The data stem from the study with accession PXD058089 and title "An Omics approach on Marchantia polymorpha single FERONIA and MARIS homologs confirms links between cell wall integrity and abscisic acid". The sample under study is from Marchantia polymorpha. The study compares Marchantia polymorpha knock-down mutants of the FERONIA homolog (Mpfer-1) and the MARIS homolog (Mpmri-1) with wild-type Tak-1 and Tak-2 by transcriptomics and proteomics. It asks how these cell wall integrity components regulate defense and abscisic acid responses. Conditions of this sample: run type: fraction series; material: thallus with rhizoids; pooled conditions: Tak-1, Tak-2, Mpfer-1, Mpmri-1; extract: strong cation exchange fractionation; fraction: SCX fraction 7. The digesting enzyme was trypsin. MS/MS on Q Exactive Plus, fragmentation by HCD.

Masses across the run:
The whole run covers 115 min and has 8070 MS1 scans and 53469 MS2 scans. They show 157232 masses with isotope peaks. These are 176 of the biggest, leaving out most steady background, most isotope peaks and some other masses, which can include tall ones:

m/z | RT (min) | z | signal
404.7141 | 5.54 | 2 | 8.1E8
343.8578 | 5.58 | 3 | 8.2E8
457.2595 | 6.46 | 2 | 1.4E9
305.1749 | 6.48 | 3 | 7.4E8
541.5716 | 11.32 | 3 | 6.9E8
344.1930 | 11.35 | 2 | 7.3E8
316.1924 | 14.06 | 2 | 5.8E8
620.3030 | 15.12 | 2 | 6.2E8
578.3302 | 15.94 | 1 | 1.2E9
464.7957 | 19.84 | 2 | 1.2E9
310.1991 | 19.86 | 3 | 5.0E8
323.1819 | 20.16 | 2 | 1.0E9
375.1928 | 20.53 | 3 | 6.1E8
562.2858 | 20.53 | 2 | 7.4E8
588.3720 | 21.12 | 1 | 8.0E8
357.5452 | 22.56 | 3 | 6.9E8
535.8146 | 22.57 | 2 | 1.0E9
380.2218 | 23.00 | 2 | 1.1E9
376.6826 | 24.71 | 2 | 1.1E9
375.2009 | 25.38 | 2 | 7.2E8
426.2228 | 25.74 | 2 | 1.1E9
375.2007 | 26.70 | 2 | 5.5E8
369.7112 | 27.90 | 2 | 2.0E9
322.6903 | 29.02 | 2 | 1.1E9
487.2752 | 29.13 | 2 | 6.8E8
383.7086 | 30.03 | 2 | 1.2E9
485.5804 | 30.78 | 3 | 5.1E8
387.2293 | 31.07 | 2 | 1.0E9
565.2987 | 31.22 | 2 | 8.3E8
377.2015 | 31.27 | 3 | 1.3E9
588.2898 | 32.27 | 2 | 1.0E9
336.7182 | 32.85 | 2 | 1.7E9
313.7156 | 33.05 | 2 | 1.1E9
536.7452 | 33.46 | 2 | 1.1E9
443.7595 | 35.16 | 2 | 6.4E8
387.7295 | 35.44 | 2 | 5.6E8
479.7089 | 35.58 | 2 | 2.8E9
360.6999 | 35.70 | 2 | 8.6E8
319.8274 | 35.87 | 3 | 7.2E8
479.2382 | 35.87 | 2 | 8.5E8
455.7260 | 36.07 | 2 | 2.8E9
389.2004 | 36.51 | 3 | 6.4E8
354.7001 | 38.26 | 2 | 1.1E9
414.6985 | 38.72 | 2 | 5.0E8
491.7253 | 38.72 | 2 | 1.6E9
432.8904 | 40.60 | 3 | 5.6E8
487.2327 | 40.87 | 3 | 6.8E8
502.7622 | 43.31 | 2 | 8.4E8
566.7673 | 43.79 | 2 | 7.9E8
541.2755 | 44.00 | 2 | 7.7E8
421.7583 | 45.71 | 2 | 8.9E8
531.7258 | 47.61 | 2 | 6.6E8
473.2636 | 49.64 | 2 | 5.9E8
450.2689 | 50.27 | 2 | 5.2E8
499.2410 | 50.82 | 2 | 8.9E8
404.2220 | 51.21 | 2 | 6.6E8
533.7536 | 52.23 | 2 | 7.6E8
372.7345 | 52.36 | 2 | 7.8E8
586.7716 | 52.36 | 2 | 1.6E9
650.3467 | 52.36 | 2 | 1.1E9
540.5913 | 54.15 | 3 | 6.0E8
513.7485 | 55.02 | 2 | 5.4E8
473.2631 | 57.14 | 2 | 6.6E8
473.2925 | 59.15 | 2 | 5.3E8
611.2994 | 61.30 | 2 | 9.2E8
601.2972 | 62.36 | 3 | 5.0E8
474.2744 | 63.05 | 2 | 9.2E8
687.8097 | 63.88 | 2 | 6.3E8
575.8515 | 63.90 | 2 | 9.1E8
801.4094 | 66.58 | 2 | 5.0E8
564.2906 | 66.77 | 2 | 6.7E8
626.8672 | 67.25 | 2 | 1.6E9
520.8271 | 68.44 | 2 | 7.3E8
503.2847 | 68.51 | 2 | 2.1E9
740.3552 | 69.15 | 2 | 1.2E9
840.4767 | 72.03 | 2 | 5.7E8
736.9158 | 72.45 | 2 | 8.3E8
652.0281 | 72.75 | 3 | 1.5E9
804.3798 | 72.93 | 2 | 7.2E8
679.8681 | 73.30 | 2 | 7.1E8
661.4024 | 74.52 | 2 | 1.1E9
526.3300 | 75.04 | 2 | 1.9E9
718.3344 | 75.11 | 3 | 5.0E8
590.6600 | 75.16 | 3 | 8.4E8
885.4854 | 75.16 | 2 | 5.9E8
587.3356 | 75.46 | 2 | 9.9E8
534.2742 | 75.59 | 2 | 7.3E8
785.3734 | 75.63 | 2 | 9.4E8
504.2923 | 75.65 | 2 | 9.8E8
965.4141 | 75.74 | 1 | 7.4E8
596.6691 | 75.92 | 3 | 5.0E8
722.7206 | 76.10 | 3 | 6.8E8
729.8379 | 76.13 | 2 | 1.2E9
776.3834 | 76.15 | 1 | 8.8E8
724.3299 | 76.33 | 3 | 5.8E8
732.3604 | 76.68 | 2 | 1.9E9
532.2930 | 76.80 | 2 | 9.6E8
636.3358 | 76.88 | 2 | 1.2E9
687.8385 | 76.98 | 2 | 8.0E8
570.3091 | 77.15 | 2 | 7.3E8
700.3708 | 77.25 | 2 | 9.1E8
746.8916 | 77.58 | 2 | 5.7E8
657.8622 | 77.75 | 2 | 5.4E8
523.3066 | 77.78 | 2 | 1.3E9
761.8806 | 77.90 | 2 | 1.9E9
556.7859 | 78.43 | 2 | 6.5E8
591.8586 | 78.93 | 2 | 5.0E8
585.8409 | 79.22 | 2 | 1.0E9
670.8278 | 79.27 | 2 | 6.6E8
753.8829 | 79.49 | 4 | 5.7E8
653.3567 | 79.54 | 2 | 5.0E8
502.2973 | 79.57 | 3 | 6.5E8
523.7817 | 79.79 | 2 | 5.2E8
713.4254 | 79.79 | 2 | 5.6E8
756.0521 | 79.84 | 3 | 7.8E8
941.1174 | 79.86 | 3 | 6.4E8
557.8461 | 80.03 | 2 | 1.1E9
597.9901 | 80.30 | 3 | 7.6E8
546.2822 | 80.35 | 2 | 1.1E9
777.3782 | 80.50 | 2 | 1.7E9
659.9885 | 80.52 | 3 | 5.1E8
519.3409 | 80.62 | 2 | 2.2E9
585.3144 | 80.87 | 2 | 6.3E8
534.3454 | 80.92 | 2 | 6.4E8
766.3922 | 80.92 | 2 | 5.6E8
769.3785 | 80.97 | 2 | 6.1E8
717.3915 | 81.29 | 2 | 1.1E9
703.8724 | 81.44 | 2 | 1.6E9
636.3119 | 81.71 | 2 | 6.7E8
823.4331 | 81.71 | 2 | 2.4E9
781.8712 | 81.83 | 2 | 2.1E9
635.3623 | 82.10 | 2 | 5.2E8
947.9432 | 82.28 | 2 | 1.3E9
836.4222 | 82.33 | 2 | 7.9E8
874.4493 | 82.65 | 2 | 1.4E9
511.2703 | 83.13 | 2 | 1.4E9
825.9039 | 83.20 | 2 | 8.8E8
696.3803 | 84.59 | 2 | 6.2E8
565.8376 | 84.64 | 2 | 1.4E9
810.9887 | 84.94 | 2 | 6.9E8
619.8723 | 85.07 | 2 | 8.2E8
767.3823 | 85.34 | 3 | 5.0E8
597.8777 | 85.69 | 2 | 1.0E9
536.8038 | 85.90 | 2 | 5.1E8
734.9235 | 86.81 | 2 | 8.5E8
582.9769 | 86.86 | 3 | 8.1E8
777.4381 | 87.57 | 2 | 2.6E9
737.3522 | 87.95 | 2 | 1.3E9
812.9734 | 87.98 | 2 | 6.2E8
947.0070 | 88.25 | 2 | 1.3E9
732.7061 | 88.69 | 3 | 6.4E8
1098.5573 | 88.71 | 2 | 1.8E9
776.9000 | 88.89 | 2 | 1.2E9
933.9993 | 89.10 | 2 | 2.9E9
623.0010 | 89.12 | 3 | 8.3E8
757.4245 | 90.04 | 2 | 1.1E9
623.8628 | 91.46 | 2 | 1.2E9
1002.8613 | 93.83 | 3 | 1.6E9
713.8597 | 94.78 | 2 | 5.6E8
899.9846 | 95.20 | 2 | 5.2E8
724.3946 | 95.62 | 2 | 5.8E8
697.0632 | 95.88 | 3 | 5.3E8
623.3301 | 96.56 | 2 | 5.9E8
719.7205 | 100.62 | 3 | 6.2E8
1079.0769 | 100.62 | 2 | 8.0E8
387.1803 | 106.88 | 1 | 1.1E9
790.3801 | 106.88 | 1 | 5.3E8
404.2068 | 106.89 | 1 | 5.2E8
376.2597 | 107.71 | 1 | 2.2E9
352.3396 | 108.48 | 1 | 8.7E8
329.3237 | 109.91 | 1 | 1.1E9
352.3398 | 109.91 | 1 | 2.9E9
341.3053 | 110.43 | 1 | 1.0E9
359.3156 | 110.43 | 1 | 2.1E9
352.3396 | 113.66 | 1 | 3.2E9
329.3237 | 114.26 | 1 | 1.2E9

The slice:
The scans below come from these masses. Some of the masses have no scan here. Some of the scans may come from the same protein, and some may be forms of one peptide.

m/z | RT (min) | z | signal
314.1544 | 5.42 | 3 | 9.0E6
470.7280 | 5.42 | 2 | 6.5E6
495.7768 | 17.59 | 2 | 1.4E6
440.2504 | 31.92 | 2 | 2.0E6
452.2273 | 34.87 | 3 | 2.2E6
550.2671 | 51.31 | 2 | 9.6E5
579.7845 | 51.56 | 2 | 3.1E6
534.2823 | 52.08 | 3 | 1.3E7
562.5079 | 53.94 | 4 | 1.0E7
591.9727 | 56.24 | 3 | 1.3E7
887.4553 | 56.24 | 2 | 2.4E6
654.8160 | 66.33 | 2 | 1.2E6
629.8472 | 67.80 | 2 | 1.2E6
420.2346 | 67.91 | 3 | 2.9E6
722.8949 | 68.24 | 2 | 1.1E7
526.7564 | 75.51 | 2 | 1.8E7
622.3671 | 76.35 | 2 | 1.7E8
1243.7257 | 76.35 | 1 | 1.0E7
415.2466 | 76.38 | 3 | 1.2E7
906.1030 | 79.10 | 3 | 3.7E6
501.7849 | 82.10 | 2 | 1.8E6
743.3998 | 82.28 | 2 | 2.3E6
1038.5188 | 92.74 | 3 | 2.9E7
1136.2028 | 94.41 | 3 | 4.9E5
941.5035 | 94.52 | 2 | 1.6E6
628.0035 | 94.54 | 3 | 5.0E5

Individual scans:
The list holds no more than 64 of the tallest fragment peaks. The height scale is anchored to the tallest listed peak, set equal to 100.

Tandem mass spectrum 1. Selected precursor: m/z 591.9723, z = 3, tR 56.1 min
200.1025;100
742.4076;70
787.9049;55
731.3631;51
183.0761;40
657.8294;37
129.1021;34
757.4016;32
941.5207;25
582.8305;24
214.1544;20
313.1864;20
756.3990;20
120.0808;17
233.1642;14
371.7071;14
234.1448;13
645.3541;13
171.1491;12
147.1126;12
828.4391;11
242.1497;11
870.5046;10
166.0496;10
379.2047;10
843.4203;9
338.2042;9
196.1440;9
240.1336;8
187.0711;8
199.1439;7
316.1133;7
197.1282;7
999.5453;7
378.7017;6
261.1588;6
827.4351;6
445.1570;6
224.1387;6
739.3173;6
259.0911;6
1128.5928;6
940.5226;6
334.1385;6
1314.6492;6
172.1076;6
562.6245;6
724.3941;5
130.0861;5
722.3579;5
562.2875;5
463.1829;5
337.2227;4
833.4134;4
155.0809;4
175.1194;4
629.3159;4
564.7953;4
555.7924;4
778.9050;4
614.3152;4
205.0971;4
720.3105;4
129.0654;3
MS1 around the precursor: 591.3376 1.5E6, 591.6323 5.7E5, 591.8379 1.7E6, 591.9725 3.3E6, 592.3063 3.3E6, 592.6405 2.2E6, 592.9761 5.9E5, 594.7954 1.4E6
Fragment ions:
  147.1126 y1
  234.1448 y2
  645.3541 y7
  742.4076 y8
  371.7071 y8²⁺
  870.5046 y9
  999.5453 y10
  1128.5928 y11
  564.7953 y11²⁺
  629.3159 y12²⁺
  1314.6492 y13
  657.8294 y13²⁺
  731.3631 y14²⁺
  787.9049 y15²⁺
  200.1025 b2
  313.1864 b3
  129.1021 y1-H2O
  130.0861 y1-NH3
  724.3941 y8-H2O
  555.7924 y11-H2O²⁺
  722.3579 y14-H2O²⁺
  778.9050 y15-H2O²⁺
  843.4203 y16-NH3²⁺
  183.0761 b2-NH3
  172.1076 a2
  155.0809 internal PG
  187.0711 internal GE
  205.0971 internal FG
  214.1544 internal QL-CO
  233.1642 internal LF-CO
  242.1497 internal QL
  259.0911 internal EE
  261.1588 internal LF
  316.1133 internal GEE
  334.1385 internal FGE
  445.1570 internal GEEE
  463.1829 internal FGEE
  120.0808 immonium F
Peptide call: AQLFGEEEKPPGGSLSK - 0.99

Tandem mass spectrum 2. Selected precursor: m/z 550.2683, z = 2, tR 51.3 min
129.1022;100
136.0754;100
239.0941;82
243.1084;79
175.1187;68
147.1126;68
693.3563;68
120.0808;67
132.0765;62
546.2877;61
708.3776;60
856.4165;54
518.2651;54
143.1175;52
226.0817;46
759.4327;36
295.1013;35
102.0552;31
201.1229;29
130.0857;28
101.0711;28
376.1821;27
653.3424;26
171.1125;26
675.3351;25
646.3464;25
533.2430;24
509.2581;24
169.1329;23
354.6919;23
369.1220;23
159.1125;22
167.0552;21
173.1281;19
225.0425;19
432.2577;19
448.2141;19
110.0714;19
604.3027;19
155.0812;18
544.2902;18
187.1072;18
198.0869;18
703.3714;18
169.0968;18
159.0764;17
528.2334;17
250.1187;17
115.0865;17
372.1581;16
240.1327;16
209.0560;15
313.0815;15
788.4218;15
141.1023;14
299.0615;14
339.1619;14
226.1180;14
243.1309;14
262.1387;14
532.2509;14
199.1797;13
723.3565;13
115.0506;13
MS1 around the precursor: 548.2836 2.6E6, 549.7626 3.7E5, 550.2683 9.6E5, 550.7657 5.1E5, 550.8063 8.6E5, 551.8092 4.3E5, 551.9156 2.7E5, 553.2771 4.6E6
Fragment ions:
  147.1126 y1
  262.1387 y2
  376.1821 y3
  546.2877 y5
  693.3563 y6
  856.4165 y7
  243.1084 b2
  129.1022 y1-H2O
  130.0857 y1-NH3
  226.0817 b2-NH3
  101.0711 immonium Q
  120.0808 immonium F
  136.0754 immonium Y
Peptide call: NQYFGLNDK selected as M+1 - 0.99

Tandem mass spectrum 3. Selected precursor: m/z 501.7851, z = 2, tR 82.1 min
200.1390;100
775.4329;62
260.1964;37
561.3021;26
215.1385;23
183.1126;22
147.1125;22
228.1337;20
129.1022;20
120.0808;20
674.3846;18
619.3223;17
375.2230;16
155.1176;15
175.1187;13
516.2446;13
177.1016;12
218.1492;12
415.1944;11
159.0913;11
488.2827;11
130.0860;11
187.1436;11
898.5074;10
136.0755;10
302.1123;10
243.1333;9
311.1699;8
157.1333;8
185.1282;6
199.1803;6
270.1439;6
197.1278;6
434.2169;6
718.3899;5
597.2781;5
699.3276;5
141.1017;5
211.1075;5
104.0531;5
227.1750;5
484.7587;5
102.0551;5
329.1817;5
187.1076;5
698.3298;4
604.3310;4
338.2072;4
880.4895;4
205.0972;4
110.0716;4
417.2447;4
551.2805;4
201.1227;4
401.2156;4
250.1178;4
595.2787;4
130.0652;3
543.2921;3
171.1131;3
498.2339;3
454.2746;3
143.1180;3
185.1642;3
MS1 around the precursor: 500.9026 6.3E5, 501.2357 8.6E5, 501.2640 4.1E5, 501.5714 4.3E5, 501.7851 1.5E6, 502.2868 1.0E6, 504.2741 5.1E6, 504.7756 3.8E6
Fragment ions:
  147.1125 y1
  260.1964 y2
  375.2230 y3
  561.3021 y4
  674.3846 y5
  775.4329 y6
  228.1337 b2
  329.1817 b3
  129.1022 y1-H2O
  130.0860 y1-NH3
  543.2921 y4-H2O
  211.1075 b2-NH3
  311.1699 b3-H2O
  200.1390 a2
  187.1436 internal LT-CO
  197.1278 internal LT-H2O
  215.1385 internal LT
  302.1123 internal WD
  401.2156 internal TLW
  415.1944 internal LWD
  516.2446 internal TLWD
  159.0913 immonium W
Peptide call: NLTLWDLK - 0.99

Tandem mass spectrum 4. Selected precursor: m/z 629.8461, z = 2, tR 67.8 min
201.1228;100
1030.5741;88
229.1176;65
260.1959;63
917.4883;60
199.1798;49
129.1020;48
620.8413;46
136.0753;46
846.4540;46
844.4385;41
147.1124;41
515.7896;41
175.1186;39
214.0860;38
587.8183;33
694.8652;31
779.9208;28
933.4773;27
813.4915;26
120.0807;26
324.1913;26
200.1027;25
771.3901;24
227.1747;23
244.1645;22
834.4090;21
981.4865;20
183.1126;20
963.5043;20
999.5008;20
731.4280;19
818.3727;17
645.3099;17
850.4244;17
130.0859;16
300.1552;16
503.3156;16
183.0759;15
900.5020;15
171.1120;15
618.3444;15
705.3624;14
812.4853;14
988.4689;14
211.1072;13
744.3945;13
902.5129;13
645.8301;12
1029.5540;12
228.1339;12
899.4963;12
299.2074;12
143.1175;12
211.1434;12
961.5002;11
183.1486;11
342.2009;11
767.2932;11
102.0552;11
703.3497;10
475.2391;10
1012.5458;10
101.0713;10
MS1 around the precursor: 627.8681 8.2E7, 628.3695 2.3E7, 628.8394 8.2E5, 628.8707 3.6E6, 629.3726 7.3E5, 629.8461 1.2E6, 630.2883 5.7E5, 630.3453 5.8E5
Fragment ions:
  147.1124 y1
  260.1959 y2
  503.3156 y4
  618.3444 y5
  731.4280 y6
  846.4540 y7
  917.4883 y8
  1030.5741 y9
  515.7896 y9²⁺
  229.1176 b2
  342.2009 b3
  999.5008 b9
  129.1020 y1-H2O
  130.0859 y1-NH3
  211.1072 b2-H2O
  324.1913 b3-H2O
  981.4865 b9-H2O
  102.0552 a1
  201.1228 a2
  620.8413 p-H2O²⁺
  300.1552 internal LAD
Peptide call: EVLADLDKDLK - 0.99

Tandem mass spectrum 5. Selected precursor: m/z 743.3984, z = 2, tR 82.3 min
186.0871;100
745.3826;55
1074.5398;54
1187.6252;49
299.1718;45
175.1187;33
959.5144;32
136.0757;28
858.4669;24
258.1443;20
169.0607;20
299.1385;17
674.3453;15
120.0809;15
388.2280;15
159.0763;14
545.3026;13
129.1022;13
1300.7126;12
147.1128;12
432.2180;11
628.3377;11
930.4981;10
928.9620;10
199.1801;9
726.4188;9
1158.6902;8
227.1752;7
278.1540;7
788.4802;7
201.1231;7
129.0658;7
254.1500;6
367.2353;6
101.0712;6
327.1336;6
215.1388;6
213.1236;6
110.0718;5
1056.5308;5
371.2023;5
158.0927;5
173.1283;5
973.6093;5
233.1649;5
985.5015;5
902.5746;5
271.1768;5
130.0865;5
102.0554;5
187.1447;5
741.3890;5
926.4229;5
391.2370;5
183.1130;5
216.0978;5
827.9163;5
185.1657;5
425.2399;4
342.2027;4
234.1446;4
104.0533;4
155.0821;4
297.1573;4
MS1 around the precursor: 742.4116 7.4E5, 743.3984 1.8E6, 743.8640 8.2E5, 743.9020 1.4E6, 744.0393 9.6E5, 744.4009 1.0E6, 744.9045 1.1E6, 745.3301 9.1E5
Fragment ions:
  175.1187 y1
  432.2180 y3
  545.3026 y4
  674.3453 y5
  745.3826 y6
  858.4669 y7
  959.5144 y8
  1074.5398 y9
  1187.6252 y10
  1300.7126 y11
  186.0871 b2
  299.1718 b3
  1056.5308 y9-H2O
  169.0607 b2-NH3
  158.0927 a2
  271.1768 a3
  187.1447 internal TI-CO
  199.1801 internal IL-CO
  215.1388 internal TI
  227.1752 internal IL
  342.2027 internal ILD
  101.0712 immonium Q
  102.0554 immonium E
Peptide call: GQILDTIAEIQER - 0.99

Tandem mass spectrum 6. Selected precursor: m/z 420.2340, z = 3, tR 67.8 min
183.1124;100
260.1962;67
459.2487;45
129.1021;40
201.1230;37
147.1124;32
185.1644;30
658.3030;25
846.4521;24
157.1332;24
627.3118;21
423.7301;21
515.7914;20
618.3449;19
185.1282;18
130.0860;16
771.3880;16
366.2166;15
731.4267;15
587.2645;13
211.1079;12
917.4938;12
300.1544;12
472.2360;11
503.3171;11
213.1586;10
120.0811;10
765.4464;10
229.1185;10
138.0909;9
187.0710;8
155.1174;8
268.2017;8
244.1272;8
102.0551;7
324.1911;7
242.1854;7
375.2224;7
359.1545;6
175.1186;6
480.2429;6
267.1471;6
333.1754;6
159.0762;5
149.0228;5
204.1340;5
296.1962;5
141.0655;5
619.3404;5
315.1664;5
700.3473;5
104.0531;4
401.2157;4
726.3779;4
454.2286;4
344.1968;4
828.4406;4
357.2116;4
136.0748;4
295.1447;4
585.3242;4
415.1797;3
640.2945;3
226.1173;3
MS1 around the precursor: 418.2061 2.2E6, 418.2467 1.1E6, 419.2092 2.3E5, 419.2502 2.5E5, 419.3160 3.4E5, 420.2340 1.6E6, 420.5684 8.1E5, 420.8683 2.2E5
Same neutral mass as scan 4, in a different charge state and at about the same time. Recurring here: that scan's y1, y2, y4, y5, y6, y7, y8 and y9²⁺.
Fragment ions:
  147.1124 y1
  260.1962 y2
  375.2224 y3
  503.3171 y4
  618.3449 y5
  731.4267 y6
  366.2166 y6²⁺
  846.4521 y7
  423.7301 y7²⁺
  917.4938 y8
  459.2487 y8²⁺
  515.7914 y9²⁺
  344.1968 y9³⁺
  229.1185 b2
  129.1021 y1-H2O
  130.0860 y1-NH3
  242.1854 y2-H2O
  357.2116 y3-H2O
  828.4406 y7-H2O
  211.1079 b2-H2O
  324.1911 b3-H2O
  102.0551 a1
  201.1230 a2
  157.1332 internal LA-CO
  159.0762 internal AD-CO
  185.1282 internal LA
  185.1644 internal VL-CO
  187.0710 internal AD
  213.1586 internal VL
  244.1272 internal DK
  300.1544 internal LAD
  359.1545 internal DKD
  415.1797 internal ADLD
  472.2360 internal DLDK
Peptide call: EVLADLDKDLK - 0.99

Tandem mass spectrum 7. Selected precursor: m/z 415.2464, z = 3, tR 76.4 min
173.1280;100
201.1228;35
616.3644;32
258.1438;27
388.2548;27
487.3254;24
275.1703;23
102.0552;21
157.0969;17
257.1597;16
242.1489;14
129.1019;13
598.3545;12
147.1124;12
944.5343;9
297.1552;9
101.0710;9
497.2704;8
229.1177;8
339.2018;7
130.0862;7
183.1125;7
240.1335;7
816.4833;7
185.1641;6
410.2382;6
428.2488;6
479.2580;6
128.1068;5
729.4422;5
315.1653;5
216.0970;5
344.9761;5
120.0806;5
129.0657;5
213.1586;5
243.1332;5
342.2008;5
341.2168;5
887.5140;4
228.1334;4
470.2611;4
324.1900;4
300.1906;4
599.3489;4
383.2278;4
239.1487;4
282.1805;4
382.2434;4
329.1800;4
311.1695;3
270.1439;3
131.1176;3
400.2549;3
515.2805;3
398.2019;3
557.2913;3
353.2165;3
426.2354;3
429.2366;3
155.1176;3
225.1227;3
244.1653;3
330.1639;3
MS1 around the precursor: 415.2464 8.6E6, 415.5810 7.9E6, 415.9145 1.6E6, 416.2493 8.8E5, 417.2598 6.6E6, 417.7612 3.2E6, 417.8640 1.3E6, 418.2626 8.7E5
Fragment ions:
  147.1124 y1
  275.1703 y2
  388.2548 y3
  487.3254 y4
  244.1653 y4²⁺
  616.3644 y5
  729.4422 y6
  816.4833 y7
  887.5140 y8
  944.5343 y9
  201.1228 b2
  300.1906 b3
  428.2488 b5
  515.2805 b6
  129.1019 y1-H2O
  130.0862 y1-NH3
  257.1597 y2-H2O
  258.1438 y2-NH3
  598.3545 y5-H2O
  183.1125 b2-H2O
  282.1805 b3-H2O
  339.2018 b4-H2O
  410.2382 b5-H2O
  497.2704 b6-H2O
  173.1280 a2
  400.2549 a5
  129.0657 internal GA
  157.0969 internal VG
  185.1641 internal IV-CO
  213.1586 internal IV
  216.0970 internal GAS
  225.1227 internal LE-H2O
  228.1334 internal VGA
  229.1177 internal EV
  242.1489 internal IQ
  243.1332 internal LE
  315.1653 internal VGAS
  324.1900 internal LEV-H2O
  329.1800 internal GASL
  330.1639 internal SLE
  341.2168 internal VIQ
  342.2008 internal LEV
  470.2611 internal EVIQ
  101.0710 immonium Q
  102.0552 immonium E
Peptide call: SIVGASLEVIQK - 0.99

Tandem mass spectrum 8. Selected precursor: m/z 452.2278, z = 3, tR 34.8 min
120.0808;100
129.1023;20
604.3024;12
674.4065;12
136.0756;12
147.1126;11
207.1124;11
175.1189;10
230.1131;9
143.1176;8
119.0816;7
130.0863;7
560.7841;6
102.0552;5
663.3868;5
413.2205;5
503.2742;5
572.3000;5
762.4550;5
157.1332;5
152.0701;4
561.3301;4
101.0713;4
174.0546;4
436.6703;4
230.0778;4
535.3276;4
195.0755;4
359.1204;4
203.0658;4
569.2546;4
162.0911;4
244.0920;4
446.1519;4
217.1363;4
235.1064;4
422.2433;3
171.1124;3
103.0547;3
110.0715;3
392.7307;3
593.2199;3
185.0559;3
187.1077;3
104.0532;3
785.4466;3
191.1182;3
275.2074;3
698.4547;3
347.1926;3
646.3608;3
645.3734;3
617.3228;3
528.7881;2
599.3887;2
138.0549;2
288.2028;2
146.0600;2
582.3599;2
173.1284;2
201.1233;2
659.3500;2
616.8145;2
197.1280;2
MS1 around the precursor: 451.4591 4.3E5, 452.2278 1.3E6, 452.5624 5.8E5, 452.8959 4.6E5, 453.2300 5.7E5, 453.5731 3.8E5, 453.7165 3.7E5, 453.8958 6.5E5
Fragment ions:
  147.1126 y1
  275.2074 y2
  422.2433 y3
  535.3276 y4
  663.3868 y5
  762.4550 y6
  503.2742 y8²⁺
  560.7841 y9²⁺
  604.3024 y10²⁺
  235.1064 b2
  593.2199 b5
  129.1023 y1-H2O
  130.0863 y1-NH3
  599.3887 y5-CH4SO
  646.3608 y5-NH3
  698.4547 y6-CH4SO
  528.7881 y9-CH4SO²⁺
  572.3000 y10-CH4SO²⁺
  207.1124 a2
  185.0559 internal SD-H2O
  203.0658 internal SD
  230.0778 internal DN
  244.0920 internal NE
  359.1204 internal DNE
  446.1519 internal SDNE
  101.0713 immonium Q
  102.0552 immonium E
  104.0532 immonium M
  120.0808 immonium F
Peptide call: FSDNEVQLM[Oxidation]KK - 0.99

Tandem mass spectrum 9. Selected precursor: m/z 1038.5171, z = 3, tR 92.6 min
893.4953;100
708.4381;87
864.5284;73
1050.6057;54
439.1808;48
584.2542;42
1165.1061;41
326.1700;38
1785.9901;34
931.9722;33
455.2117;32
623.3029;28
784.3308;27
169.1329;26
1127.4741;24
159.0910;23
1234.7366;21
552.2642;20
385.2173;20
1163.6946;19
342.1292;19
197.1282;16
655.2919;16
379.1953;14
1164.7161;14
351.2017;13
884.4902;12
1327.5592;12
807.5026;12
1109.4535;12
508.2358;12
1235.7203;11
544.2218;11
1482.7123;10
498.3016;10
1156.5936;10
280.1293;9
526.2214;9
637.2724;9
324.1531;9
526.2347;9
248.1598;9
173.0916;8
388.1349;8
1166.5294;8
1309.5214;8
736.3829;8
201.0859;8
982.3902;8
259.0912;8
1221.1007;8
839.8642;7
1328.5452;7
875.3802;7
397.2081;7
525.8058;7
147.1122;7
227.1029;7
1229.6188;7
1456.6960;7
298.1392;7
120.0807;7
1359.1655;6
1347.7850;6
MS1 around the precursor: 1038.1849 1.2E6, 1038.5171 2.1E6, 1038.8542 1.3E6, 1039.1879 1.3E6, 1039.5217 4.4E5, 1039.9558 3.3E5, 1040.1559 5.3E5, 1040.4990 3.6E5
Fragment ions: no ion series assigned
Peptide call: unidentified

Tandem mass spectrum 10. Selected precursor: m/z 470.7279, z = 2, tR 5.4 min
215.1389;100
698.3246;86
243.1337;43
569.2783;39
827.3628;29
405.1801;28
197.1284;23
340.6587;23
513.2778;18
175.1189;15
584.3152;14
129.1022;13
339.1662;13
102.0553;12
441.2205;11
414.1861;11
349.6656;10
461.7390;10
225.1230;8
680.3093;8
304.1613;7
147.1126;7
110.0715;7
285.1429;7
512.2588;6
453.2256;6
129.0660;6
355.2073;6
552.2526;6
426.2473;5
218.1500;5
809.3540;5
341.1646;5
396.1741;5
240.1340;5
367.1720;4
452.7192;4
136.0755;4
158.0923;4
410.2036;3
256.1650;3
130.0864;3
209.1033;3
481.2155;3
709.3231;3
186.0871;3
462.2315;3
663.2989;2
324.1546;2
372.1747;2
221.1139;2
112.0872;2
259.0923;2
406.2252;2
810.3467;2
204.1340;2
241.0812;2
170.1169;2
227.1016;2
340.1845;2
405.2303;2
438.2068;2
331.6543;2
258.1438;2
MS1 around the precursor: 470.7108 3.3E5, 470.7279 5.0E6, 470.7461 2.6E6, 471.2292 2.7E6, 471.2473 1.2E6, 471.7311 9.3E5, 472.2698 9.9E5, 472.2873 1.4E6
Fragment ions:
  175.1189 y1
  304.1613 y2
  441.2205 y3
  512.2588 y4
  569.2783 y5
  285.1429 y5²⁺
  698.3246 y6
  349.6656 y6²⁺
  827.3628 y7
  414.1861 y7²⁺
  243.1337 b2
  372.1747 b3
  158.0923 y1-NH3
  552.2526 y5-NH3
  680.3093 y6-H2O
  340.6587 y6-H2O²⁺
  809.3540 y7-H2O
  405.1801 y7-H2O²⁺
  225.1230 b2-H2O
  215.1389 a2
  129.0660 internal GA
  209.1033 internal AH
  241.0812 internal EE-H2O
  259.0923 internal EE
  102.0553 immonium E
  110.0715 immonium H
  112.0872 immonium R-NH3
Peptide call: LEEGAHER - 0.99

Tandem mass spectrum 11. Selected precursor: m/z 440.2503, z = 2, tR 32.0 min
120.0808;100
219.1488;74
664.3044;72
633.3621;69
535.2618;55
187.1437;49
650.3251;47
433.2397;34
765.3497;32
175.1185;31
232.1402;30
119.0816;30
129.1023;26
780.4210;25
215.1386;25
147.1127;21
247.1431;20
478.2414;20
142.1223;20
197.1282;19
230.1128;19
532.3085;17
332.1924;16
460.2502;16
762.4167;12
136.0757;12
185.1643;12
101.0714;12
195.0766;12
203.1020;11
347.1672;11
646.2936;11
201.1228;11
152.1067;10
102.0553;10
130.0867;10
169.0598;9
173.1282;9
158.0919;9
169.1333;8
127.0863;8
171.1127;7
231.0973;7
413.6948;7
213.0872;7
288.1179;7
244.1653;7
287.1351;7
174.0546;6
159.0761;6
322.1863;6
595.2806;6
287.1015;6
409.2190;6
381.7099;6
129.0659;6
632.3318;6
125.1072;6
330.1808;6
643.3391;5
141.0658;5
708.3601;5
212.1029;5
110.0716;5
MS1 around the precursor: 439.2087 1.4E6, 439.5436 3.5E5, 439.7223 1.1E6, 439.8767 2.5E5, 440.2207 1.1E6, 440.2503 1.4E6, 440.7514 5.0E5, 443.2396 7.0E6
Fragment ions:
  147.1127 y1
  332.1924 y3
  433.2397 y4
  532.3085 y5
  633.3621 y6
  780.4210 y7
  247.1431 b2
  129.1023 y1-H2O
  130.0867 y1-NH3
  762.4167 y7-H2O
  381.7099 y7-H2O²⁺
  330.1808 b3-H2O
  219.1488 a2
  287.1351 internal TGQ
  101.0714 immonium Q
  120.0808 immonium F
Peptide call: VFTVTGQK - 0.99

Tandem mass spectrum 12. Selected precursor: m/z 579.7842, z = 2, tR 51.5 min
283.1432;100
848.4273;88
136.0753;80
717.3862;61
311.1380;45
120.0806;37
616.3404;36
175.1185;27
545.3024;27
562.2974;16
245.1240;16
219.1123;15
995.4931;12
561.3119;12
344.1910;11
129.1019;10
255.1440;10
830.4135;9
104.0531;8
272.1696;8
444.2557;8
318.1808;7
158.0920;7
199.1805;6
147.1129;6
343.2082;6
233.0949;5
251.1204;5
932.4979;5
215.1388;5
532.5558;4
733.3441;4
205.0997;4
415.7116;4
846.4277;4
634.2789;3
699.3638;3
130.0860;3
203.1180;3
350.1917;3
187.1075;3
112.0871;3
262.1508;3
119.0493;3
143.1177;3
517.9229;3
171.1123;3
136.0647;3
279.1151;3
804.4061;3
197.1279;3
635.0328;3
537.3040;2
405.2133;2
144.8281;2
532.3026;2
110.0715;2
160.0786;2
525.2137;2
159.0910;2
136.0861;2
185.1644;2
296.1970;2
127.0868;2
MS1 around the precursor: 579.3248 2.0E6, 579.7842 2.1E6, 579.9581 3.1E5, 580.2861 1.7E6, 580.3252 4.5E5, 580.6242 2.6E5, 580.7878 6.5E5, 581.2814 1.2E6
Fragment ions:
  175.1185 y1
  272.1696 y2
  343.2082 y3
  444.2557 y4
  545.3024 y5
  616.3404 y6
  717.3862 y7
  848.4273 y8
  995.4931 y9
  311.1380 b2
  158.0920 y1-NH3
  255.1440 y2-NH3
  350.1917 y7-H2O²⁺
  830.4135 y8-H2O
  415.7116 y8-H2O²⁺
  525.2137 b4-H2O
  283.1432 a2
  205.0997 internal MT-CO
  233.0949 internal MT
  251.1204 internal FM-CO
  279.1151 internal FM
  104.0531 immonium M
  112.0871 immonium R-NH3
  120.0806 immonium F
  136.0753 immonium Y
Peptide call: YFMTATTAPR - 0.99

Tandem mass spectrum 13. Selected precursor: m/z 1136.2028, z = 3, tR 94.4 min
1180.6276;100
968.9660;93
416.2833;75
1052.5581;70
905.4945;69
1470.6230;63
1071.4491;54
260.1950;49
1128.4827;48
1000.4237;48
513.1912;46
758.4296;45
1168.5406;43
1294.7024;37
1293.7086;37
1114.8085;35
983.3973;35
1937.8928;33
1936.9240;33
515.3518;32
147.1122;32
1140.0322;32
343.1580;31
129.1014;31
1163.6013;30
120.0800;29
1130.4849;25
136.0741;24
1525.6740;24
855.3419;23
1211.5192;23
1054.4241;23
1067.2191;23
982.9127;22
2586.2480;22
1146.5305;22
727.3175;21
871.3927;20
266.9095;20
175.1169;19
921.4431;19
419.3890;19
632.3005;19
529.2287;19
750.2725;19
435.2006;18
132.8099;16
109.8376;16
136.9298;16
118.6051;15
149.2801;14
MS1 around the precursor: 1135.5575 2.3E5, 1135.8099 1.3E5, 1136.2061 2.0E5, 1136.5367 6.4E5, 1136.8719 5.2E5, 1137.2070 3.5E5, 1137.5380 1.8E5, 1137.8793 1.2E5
Fragment ions:
  147.1122 y1
  260.1950 y2
  416.2833 y4
  515.3518 y5
  758.4296 y7
  905.4945 y8
  1052.5581 y9
  1180.6276 y10
  1293.7086 y11
  1936.9240 y18
  968.9660 y18²⁺
  1140.0322 y22²⁺
  1168.5406 y23²⁺
  529.2287 b5
  871.3927 b8
  1000.4237 b9
  1071.4491 b10
  1128.4827 b11
  1470.6230 b15
  129.1014 y1-H2O
  1163.6013 y10-NH3
  983.3973 b9-NH3
  1054.4241 b10-NH3
  727.3175 b15-NH3²⁺
  982.9127 b21-H2O²⁺
  343.1580 internal NDL
  513.1912 internal PDGGAD
  120.0800 immonium F
  1294.7024 y11+i
Peptide call: NGKDNNDLEAGPSGTPDGGADMLQFFNEVGVIK - 0.90

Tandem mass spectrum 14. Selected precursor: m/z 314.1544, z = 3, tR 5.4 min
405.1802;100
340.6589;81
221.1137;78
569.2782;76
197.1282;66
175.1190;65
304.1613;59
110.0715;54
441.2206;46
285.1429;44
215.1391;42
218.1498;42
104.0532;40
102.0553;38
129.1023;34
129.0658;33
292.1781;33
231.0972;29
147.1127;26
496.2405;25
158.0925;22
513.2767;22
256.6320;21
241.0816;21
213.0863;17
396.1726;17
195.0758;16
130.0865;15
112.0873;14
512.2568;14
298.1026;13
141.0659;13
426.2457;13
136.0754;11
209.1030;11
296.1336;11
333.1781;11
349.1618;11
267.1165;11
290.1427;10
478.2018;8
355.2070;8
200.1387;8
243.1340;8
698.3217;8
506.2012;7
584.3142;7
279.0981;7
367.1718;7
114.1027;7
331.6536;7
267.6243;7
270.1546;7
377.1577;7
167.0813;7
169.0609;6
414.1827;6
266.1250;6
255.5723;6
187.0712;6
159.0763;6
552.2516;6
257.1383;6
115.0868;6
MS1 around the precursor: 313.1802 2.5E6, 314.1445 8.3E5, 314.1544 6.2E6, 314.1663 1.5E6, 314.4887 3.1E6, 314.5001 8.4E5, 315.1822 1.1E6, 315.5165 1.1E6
Same neutral mass as scan 10, in a different charge state and at about the same time. The peaks in common include that scan's y1, y2, y3, y4, y5, y5²⁺, y6 and y7²⁺.
Fragment ions:
  175.1190 y1
  304.1613 y2
  441.2206 y3
  221.1137 y3²⁺
  512.2568 y4
  256.6320 y4²⁺
  569.2782 y5
  285.1429 y5²⁺
  698.3217 y6
  414.1827 y7²⁺
  243.1340 b2
  158.0925 y1-NH3
  552.2516 y5-NH3
  340.6589 y6-H2O²⁺
  405.1802 y7-H2O²⁺
  215.1391 a2
  129.0658 internal GA
  159.0763 internal EG-CO
  169.0609 internal EG-H2O
  187.0712 internal EG
  209.1030 internal AH
  266.1250 internal GAH
  102.0553 immonium E
  110.0715 immonium H
  112.0873 immonium R-NH3
Peptide call: LEEGAHER - 0.99
Likely also present: EINASAHAK (3+), giving y1 147.1127, y2 218.1498, y3 355.2070, y4 426.2457, y5 513.2767, y6 584.3142

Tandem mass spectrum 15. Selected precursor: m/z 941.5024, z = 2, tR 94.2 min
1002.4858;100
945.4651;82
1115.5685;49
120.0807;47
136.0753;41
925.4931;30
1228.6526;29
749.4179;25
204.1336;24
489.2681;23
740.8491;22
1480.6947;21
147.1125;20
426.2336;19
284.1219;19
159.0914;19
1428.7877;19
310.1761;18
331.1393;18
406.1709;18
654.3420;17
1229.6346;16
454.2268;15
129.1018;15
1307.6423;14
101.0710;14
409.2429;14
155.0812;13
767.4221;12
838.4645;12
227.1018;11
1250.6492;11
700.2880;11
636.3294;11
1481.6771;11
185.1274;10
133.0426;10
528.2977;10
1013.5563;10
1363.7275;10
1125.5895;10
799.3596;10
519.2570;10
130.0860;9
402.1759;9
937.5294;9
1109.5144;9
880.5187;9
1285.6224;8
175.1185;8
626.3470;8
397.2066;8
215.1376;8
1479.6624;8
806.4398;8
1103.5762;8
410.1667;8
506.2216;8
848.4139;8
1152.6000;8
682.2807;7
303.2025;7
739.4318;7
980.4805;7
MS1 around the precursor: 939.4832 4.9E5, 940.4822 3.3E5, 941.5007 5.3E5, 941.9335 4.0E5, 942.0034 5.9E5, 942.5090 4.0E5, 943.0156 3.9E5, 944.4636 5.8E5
Fragment ions:
  147.1125 y1
  204.1336 y2
  303.2025 y3
  489.2681 y5
  848.4139 y8
  945.4651 y9
  1002.4858 y10
  1115.5685 y11
  1228.6526 y12
  1428.7877 y14
  155.0812 b2
  284.1219 b3
  454.2268 b5
  654.3420 b7
  767.4221 b8
  880.5187 b9
  937.5294 b10
  129.1018 y1-H2O
  130.0860 y1-NH3
  636.3294 b7-H2O
  749.4179 b8-H2O
  426.2336 a5
  626.3470 a7
  739.4318 a8
  227.1018 internal PE
  397.2066 internal PEGL
  120.0807 immonium F
Peptide call: GPEGLSLLLGPPFDGEVGK - 0.99

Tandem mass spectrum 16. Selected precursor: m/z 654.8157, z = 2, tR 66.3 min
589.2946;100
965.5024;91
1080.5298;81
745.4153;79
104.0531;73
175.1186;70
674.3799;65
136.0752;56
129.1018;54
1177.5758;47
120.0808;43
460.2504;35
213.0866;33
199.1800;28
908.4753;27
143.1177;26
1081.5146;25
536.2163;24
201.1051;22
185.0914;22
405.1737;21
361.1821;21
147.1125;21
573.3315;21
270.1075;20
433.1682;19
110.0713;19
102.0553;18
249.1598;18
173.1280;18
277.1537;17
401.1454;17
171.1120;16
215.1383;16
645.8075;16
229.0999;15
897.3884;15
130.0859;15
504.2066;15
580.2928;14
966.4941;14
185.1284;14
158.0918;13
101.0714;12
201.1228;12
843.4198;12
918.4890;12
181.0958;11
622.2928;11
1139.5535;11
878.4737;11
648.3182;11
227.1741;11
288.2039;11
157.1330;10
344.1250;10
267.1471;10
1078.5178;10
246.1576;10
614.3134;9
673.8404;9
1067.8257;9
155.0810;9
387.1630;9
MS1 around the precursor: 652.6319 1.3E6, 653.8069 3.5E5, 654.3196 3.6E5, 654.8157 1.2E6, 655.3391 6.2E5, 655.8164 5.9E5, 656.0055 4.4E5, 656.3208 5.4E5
Fragment ions:
  175.1186 y1
  361.1821 y3
  460.2504 y4
  573.3315 y5
  674.3799 y6
  745.4153 y7
  908.4753 y8
  965.5024 y9
  1080.5298 y10
  1177.5758 y11
  589.2946 y11²⁺
  229.0999 b2
  344.1250 b3
  401.1454 b4
  158.0918 y1-NH3
  580.2928 y11-H2O²⁺
  201.1051 a2
  645.8075 p-H2O²⁺
  185.0914 internal PD-CO
  213.0866 internal PD
  215.1383 internal TI
  270.1075 internal PDG
  433.1682 internal PDGY
  504.2066 internal PDGYA
  102.0553 immonium E
  104.0531 immonium M
  136.0752 immonium Y
Peptide call: MPDGYATIVGER - 0.99

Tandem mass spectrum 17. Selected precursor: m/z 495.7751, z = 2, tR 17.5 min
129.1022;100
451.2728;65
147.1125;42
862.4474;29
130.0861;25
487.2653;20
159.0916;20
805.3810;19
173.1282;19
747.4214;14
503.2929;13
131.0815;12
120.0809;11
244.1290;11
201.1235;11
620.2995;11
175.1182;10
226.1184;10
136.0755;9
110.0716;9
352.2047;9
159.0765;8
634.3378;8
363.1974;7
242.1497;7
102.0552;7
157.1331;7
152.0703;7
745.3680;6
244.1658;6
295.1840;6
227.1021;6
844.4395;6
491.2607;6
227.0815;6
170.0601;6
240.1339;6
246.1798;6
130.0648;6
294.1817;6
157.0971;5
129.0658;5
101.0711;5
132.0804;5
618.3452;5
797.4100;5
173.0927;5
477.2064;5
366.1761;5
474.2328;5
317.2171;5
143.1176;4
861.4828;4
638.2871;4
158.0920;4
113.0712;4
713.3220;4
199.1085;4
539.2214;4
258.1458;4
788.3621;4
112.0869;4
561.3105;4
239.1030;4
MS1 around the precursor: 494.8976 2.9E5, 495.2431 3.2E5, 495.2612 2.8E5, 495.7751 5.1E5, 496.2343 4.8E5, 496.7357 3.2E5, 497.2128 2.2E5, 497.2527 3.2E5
Fragment ions:
  147.1125 y1
  246.1798 y2
  317.2171 y3
  634.3378 y6
  747.4214 y7
  862.4474 y8
  244.1290 b2
  745.3680 b7
  844.4395 b8
  129.1022 y1-H2O
  130.0861 y1-NH3
  258.1458 y5-H2O²⁺
  226.1184 b2-H2O
  227.1021 b2-NH3
  487.2653 p-NH3²⁺
  102.0552 immonium E
Peptide call: KDLTSEAVK - 0.99

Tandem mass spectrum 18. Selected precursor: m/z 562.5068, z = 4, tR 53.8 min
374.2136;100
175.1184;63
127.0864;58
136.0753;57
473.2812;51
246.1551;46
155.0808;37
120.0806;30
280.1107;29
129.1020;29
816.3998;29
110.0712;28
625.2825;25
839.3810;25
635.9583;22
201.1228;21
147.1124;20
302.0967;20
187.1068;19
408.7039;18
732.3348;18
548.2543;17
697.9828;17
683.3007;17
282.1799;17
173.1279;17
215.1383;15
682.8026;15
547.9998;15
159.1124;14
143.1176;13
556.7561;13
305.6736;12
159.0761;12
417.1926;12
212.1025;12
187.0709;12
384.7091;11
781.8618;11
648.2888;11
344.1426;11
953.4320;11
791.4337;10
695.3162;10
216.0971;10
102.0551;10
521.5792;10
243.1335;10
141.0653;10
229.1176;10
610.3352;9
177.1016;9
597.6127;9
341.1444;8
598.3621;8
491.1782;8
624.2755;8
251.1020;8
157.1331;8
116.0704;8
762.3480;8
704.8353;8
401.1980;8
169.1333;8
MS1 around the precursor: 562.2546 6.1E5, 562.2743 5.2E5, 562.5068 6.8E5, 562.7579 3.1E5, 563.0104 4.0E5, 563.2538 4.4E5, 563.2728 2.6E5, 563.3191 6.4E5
Fragment ions:
  175.1184 y1
  473.2812 y4
  610.3352 y5
  305.6736 y5²⁺
  384.7091 y7²⁺
  556.7561 y11²⁺
  625.2825 y12²⁺
  417.1926 y12³⁺
  682.8026 y13²⁺
  732.3348 y14²⁺
  781.8618 y15²⁺
  521.5792 y15³⁺
  839.3810 y16²⁺
  597.6127 y17³⁺
  953.4320 y18²⁺
  635.9583 y18³⁺
  697.9828 y20³⁺
  547.9998 y21⁴⁺
  155.0808 b2
  212.1025 b3
  341.1444 b4
  127.0864 a2
  141.0653 internal AS-H2O
  159.0761 internal AS
  187.0709 internal GE
  201.1228 internal DL-CO
  229.1176 internal DL
  302.0967 internal GED
  344.1426 internal DLD
  102.0551 immonium E
  110.0712 immonium H
  548.2543 y21⁴⁺+i
  683.3007 y13²⁺+i
Peptide call: GPGEDLDVVDHGDGDASHANLR selected as M+1 - 0.99

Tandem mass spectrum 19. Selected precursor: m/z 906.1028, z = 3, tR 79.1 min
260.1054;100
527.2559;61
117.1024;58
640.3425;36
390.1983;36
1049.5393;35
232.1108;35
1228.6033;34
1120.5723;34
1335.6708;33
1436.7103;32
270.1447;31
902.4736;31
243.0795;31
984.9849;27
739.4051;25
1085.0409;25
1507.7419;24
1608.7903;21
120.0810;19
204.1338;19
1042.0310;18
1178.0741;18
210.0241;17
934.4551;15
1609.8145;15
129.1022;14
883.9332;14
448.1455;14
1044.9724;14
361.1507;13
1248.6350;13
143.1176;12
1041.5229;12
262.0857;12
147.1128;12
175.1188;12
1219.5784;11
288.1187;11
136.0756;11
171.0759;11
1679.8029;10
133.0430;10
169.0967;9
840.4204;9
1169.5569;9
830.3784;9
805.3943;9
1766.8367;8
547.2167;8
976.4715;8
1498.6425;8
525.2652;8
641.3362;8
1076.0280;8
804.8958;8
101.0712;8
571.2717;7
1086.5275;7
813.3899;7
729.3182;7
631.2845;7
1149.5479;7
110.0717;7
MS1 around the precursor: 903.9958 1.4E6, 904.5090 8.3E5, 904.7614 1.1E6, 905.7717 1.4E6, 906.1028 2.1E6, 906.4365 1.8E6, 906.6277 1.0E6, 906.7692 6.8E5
Fragment ions:
  147.1128 y1
  204.1338 y2
  390.1983 y4
  527.2559 y5
  640.3425 y6
  739.4051 y7
  902.4736 y8
  1049.5393 y9
  525.2652 y9²⁺
  1120.5723 y10
  1248.6350 y11
  1335.6708 y12
  1436.7103 y13
  1507.7419 y14
  1608.7903 y15
  804.8958 y15²⁺
  840.4204 y16²⁺
  1766.8367 y17
  883.9332 y17²⁺
  934.4551 y18²⁺
  984.9849 y19²⁺
  1041.5229 y20²⁺
  1085.0409 y21²⁺
  1149.5479 y22²⁺
  1178.0741 y23²⁺
  1228.6033 y24²⁺
  260.1054 b2
  361.1507 b3
  547.2167 b5
  129.1022 y1-H2O
  976.4715 y19-NH3²⁺
  1076.0280 y21-H2O²⁺
  1169.5569 y23-NH3²⁺
  1219.5784 y24-H2O²⁺
  729.3182 b7-H2O
  830.3784 b8-H2O
  232.1108 a2
  262.0857 internal C[Carbamidomethyl]T
  288.1187 internal TGE
  448.1455 internal C[Carbamidomethyl]TGE
  101.0712 immonium Q
  110.0717 immonium H
  120.0810 immonium F
  133.0430 immonium C(cam)
  136.0756 immonium Y
  805.3943 y15²⁺+i
  1042.0310 y20²⁺+i
Peptide call: VC[Carbamidomethyl]TGESLTTSATATSQAFYVIHGEGK selected as M+1 - 0.99

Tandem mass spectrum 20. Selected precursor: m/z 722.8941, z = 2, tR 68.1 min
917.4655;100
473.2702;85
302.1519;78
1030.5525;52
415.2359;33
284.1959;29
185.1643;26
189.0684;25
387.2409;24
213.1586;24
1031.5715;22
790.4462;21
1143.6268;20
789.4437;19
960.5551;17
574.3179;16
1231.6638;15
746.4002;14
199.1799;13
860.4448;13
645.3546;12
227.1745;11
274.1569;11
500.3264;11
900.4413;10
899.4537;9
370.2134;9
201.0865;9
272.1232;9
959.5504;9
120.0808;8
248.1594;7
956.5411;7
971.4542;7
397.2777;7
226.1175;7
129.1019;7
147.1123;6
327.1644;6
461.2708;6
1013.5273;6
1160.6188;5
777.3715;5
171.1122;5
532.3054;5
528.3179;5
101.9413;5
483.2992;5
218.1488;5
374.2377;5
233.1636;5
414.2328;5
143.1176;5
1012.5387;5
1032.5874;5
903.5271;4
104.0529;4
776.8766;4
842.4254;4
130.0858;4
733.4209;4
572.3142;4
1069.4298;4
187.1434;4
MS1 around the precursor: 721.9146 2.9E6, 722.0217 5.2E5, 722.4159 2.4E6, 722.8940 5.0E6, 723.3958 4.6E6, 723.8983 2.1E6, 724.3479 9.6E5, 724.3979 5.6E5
Fragment ions:
  147.1123 y1
  248.1594 y2
  473.2702 y4
  574.3179 y5
  645.3546 y6
  746.4002 y7
  860.4448 y8
  917.4655 y9
  1030.5525 y10
  1143.6268 y11
  572.3142 y11²⁺
  189.0684 b2
  302.1519 b3
  415.2359 b4
  528.3179 b5
  129.1019 y1-H2O
  130.0858 y1-NH3
  899.4537 y9-H2O
  900.4413 y9-NH3
  1012.5387 y10-H2O
  1013.5273 y10-NH3
  274.1569 a3
  387.2409 a4
  500.3264 a5
  143.1176 internal GI-CO
  171.1122 internal GI
  199.1799 internal IL-CO
  226.1175 internal PQ
  227.1745 internal IL
  284.1959 internal GIL
  327.1644 internal TPQ
  397.2777 internal GILL
  104.0529 immonium M
Peptide call: MGILLGNTATPQTK - 0.99

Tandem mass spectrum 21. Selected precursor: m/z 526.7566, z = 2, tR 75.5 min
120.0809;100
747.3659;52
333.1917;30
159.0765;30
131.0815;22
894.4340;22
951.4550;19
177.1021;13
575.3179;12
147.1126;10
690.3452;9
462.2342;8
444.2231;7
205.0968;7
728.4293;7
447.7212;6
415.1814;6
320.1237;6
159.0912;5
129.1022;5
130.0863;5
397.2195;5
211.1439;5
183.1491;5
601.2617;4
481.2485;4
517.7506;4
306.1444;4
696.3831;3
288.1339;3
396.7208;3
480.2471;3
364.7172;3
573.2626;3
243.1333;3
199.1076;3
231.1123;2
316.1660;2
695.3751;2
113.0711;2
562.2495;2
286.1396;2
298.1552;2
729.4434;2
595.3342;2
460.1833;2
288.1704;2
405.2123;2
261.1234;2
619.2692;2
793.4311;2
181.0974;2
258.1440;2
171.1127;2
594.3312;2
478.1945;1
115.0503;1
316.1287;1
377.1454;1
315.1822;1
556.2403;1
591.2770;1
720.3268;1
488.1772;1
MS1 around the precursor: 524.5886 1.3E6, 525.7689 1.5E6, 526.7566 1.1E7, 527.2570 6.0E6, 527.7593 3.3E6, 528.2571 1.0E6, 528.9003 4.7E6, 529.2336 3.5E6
Fragment ions:
  147.1126 y1
  333.1917 y2
  462.2342 y3
  575.3179 y4
  690.3452 y5
  747.3659 y6
  894.4340 y7
  447.7212 y7²⁺
  951.4550 y8
  159.0765 b2
  306.1444 b3
  478.1945 b5
  591.2770 b6
  129.1022 y1-H2O
  130.0863 y1-NH3
  315.1822 y2-H2O
  316.1660 y2-NH3
  444.2231 y3-H2O
  288.1339 b3-H2O
  460.1833 b5-H2O
  573.2626 b6-H2O
  131.0815 a2
  517.7506 p-H2O²⁺
  177.1021 internal GF-CO
  205.0968 internal GF
  243.1333 internal IE
  286.1396 internal GDI
  316.1287 internal EW
  320.1237 internal FGD
  377.1454 internal GFGD
  415.1814 internal GDIE
  120.0809 immonium F
  159.0912 immonium W
Peptide call: TGFGDIEWK - 0.99

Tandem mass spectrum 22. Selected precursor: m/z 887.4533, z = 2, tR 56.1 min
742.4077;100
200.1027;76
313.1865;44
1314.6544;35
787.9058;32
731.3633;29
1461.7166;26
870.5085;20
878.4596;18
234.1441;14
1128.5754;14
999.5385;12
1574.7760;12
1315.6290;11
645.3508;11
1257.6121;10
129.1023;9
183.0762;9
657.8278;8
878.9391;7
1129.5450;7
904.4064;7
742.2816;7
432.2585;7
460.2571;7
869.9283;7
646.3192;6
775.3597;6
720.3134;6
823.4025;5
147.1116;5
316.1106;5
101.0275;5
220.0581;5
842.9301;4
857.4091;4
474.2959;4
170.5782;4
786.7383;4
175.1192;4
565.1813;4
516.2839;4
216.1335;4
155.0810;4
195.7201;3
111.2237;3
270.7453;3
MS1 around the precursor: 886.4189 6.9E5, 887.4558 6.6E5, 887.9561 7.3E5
Same neutral mass as scan 1, at another charge and at about the same time. Shared peaks include that scan's y8, y9, y10, y11, y13, y13²⁺, y14²⁺ and y15²⁺.
Fragment ions:
  147.1116 y1
  234.1441 y2
  645.3508 y7
  742.4077 y8
  870.5085 y9
  999.5385 y10
  1128.5754 y11
  1257.6121 y12
  1314.6544 y13
  657.8278 y13²⁺
  1461.7166 y14
  731.3633 y14²⁺
  1574.7760 y15
  787.9058 y15²⁺
  200.1027 b2
  313.1865 b3
  460.2571 b4
  646.3192 b6
  775.3597 b7
  904.4064 b8
  1129.5450 b10
  129.1023 y1-H2O
  216.1335 y2-H2O
  842.9301 y16-H2O²⁺
  183.0762 b2-NH3
  432.2585 a4
  878.4596 p-H2O²⁺
  878.9391 p-NH3²⁺
  155.0810 internal PG
  316.1106 internal GEE
Peptide call: AQLFGEEEKPPGGSLSK - 0.99

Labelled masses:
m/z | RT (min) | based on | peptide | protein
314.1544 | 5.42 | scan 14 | LEEGAHER | Cupin 2 conserved barrel domain-containing protein (A0A176VLB1)
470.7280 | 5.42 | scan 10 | LEEGAHER | Cupin 2 conserved barrel domain-containing protein (A0A176VLB1)
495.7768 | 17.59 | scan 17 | KDLTSEAVK | TRASH domain-containing protein (A0A176W5U0)
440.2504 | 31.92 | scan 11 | VFTVTGQK | t-SNARE coiled-coil homology domain-containing protein (A0AAF6BZ30)
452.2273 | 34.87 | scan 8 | FSDNEVQLM[Oxidation]KK | Cupin 2 conserved barrel domain-containing protein (A0A176VLB1)
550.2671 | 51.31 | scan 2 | NQYFGLNDK selected as M+1 | glutamate dehydrogenase (NADP(+)) (A0A176WCK9)
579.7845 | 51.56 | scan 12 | YFMTATTAPR | Eukaryotic translation initiation factor 2A (A0AAF6B8M8)
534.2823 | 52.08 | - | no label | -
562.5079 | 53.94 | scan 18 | GPGEDLDVVDHGDGDASHANLR selected as M+1 | glutamate dehydrogenase (NADP(+)) (A0A176WCK9)
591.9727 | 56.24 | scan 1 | AQLFGEEEKPPGGSLSK | Eukaryotic translation initiation factor 2A (A0AAF6B8M8)
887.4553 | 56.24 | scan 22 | AQLFGEEEKPPGGSLSK | Eukaryotic translation initiation factor 2A (A0AAF6B8M8)
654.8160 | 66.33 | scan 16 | MPDGYATIVGER | Uncharacterized protein (A0AAF6AS35)
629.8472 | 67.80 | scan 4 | EVLADLDKDLK | glutamate dehydrogenase (NADP(+)) (A0A176WCK9)
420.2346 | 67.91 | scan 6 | EVLADLDKDLK | glutamate dehydrogenase (NADP(+)) (A0A176WCK9)
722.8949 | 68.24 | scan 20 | MGILLGNTATPQTK | Cupin 2 conserved barrel domain-containing protein (A0A176VLB1)
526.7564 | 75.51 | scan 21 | TGFGDIEWK | Cupin 2 conserved barrel domain-containing protein (A0A176VLB1)
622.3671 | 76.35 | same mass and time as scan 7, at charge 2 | SIVGASLEVIQK | TRASH domain-containing protein (A0A176W5U0)
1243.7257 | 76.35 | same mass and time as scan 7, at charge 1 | SIVGASLEVIQK | TRASH domain-containing protein (A0A176W5U0)
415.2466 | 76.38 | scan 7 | SIVGASLEVIQK | TRASH domain-containing protein (A0A176W5U0)
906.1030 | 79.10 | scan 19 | VC[Carbamidomethyl]TGESLTTSATATSQAFYVIHGEGK selected as M+1 | Cupin 2 conserved barrel domain-containing protein (A0A176VLB1)
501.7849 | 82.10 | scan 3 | NLTLWDLK | Eukaryotic translation initiation factor 2A (A0AAF6B8M8)
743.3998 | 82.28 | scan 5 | GQILDTIAEIQER | t-SNARE coiled-coil homology domain-containing protein (A0AAF6BZ30)
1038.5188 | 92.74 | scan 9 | no label | -
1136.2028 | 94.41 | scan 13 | NGKDNNDLEAGPSGTPDGGADMLQFFNEVGVIK | t-SNARE coiled-coil homology domain-containing protein (A0AAF6BZ30)
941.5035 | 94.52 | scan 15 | GPEGLSLLLGPPFDGEVGK | Eukaryotic translation initiation factor 2A (A0AAF6B8M8)
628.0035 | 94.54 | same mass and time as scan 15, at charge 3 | GPEGLSLLLGPPFDGEVGK | Eukaryotic translation initiation factor 2A (A0AAF6B8M8)

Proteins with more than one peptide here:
- Scans 1, 3, 12, 15 and 22: 4 peptides of Eukaryotic translation initiation factor 2A (Mp_4g10950, A0AAF6B8M8). These scans cover residues 13-31, 101-108, 367-376 and 456-472 of its 493 residues.
- Scans 2, 4, 6 and 18: 3 peptides of glutamate dehydrogenase (NADP(+)) (AXG93_3612s1260, A0A176WCK9). These scans cover residues 9-30, 256-264 and 483-493 of its 714 residues.
- Scans 5, 11 and 13: 3 peptides of t-SNARE coiled-coil homology domain-containing protein (Mp_7g13190, A0AAF6BZ30). These scans cover residues 26-58, 175-182 and 211-223 of its 317 residues.
- Scans 7 and 17: 2 peptides of TRASH domain-containing protein (AXG93_4027s1300, A0A176W5U0). These scans cover residues 230-238 and 251-262 of its 330 residues.
- Scans 8, 10, 14, 19, 20 and 21: 5 peptides of Cupin 2 conserved barrel domain-containing protein (AXG93_3661s1370, A0A176VLB1). These scans cover residues 155-180, 183-191, 264-271, 274-287 and 393-403 of its 407 residues.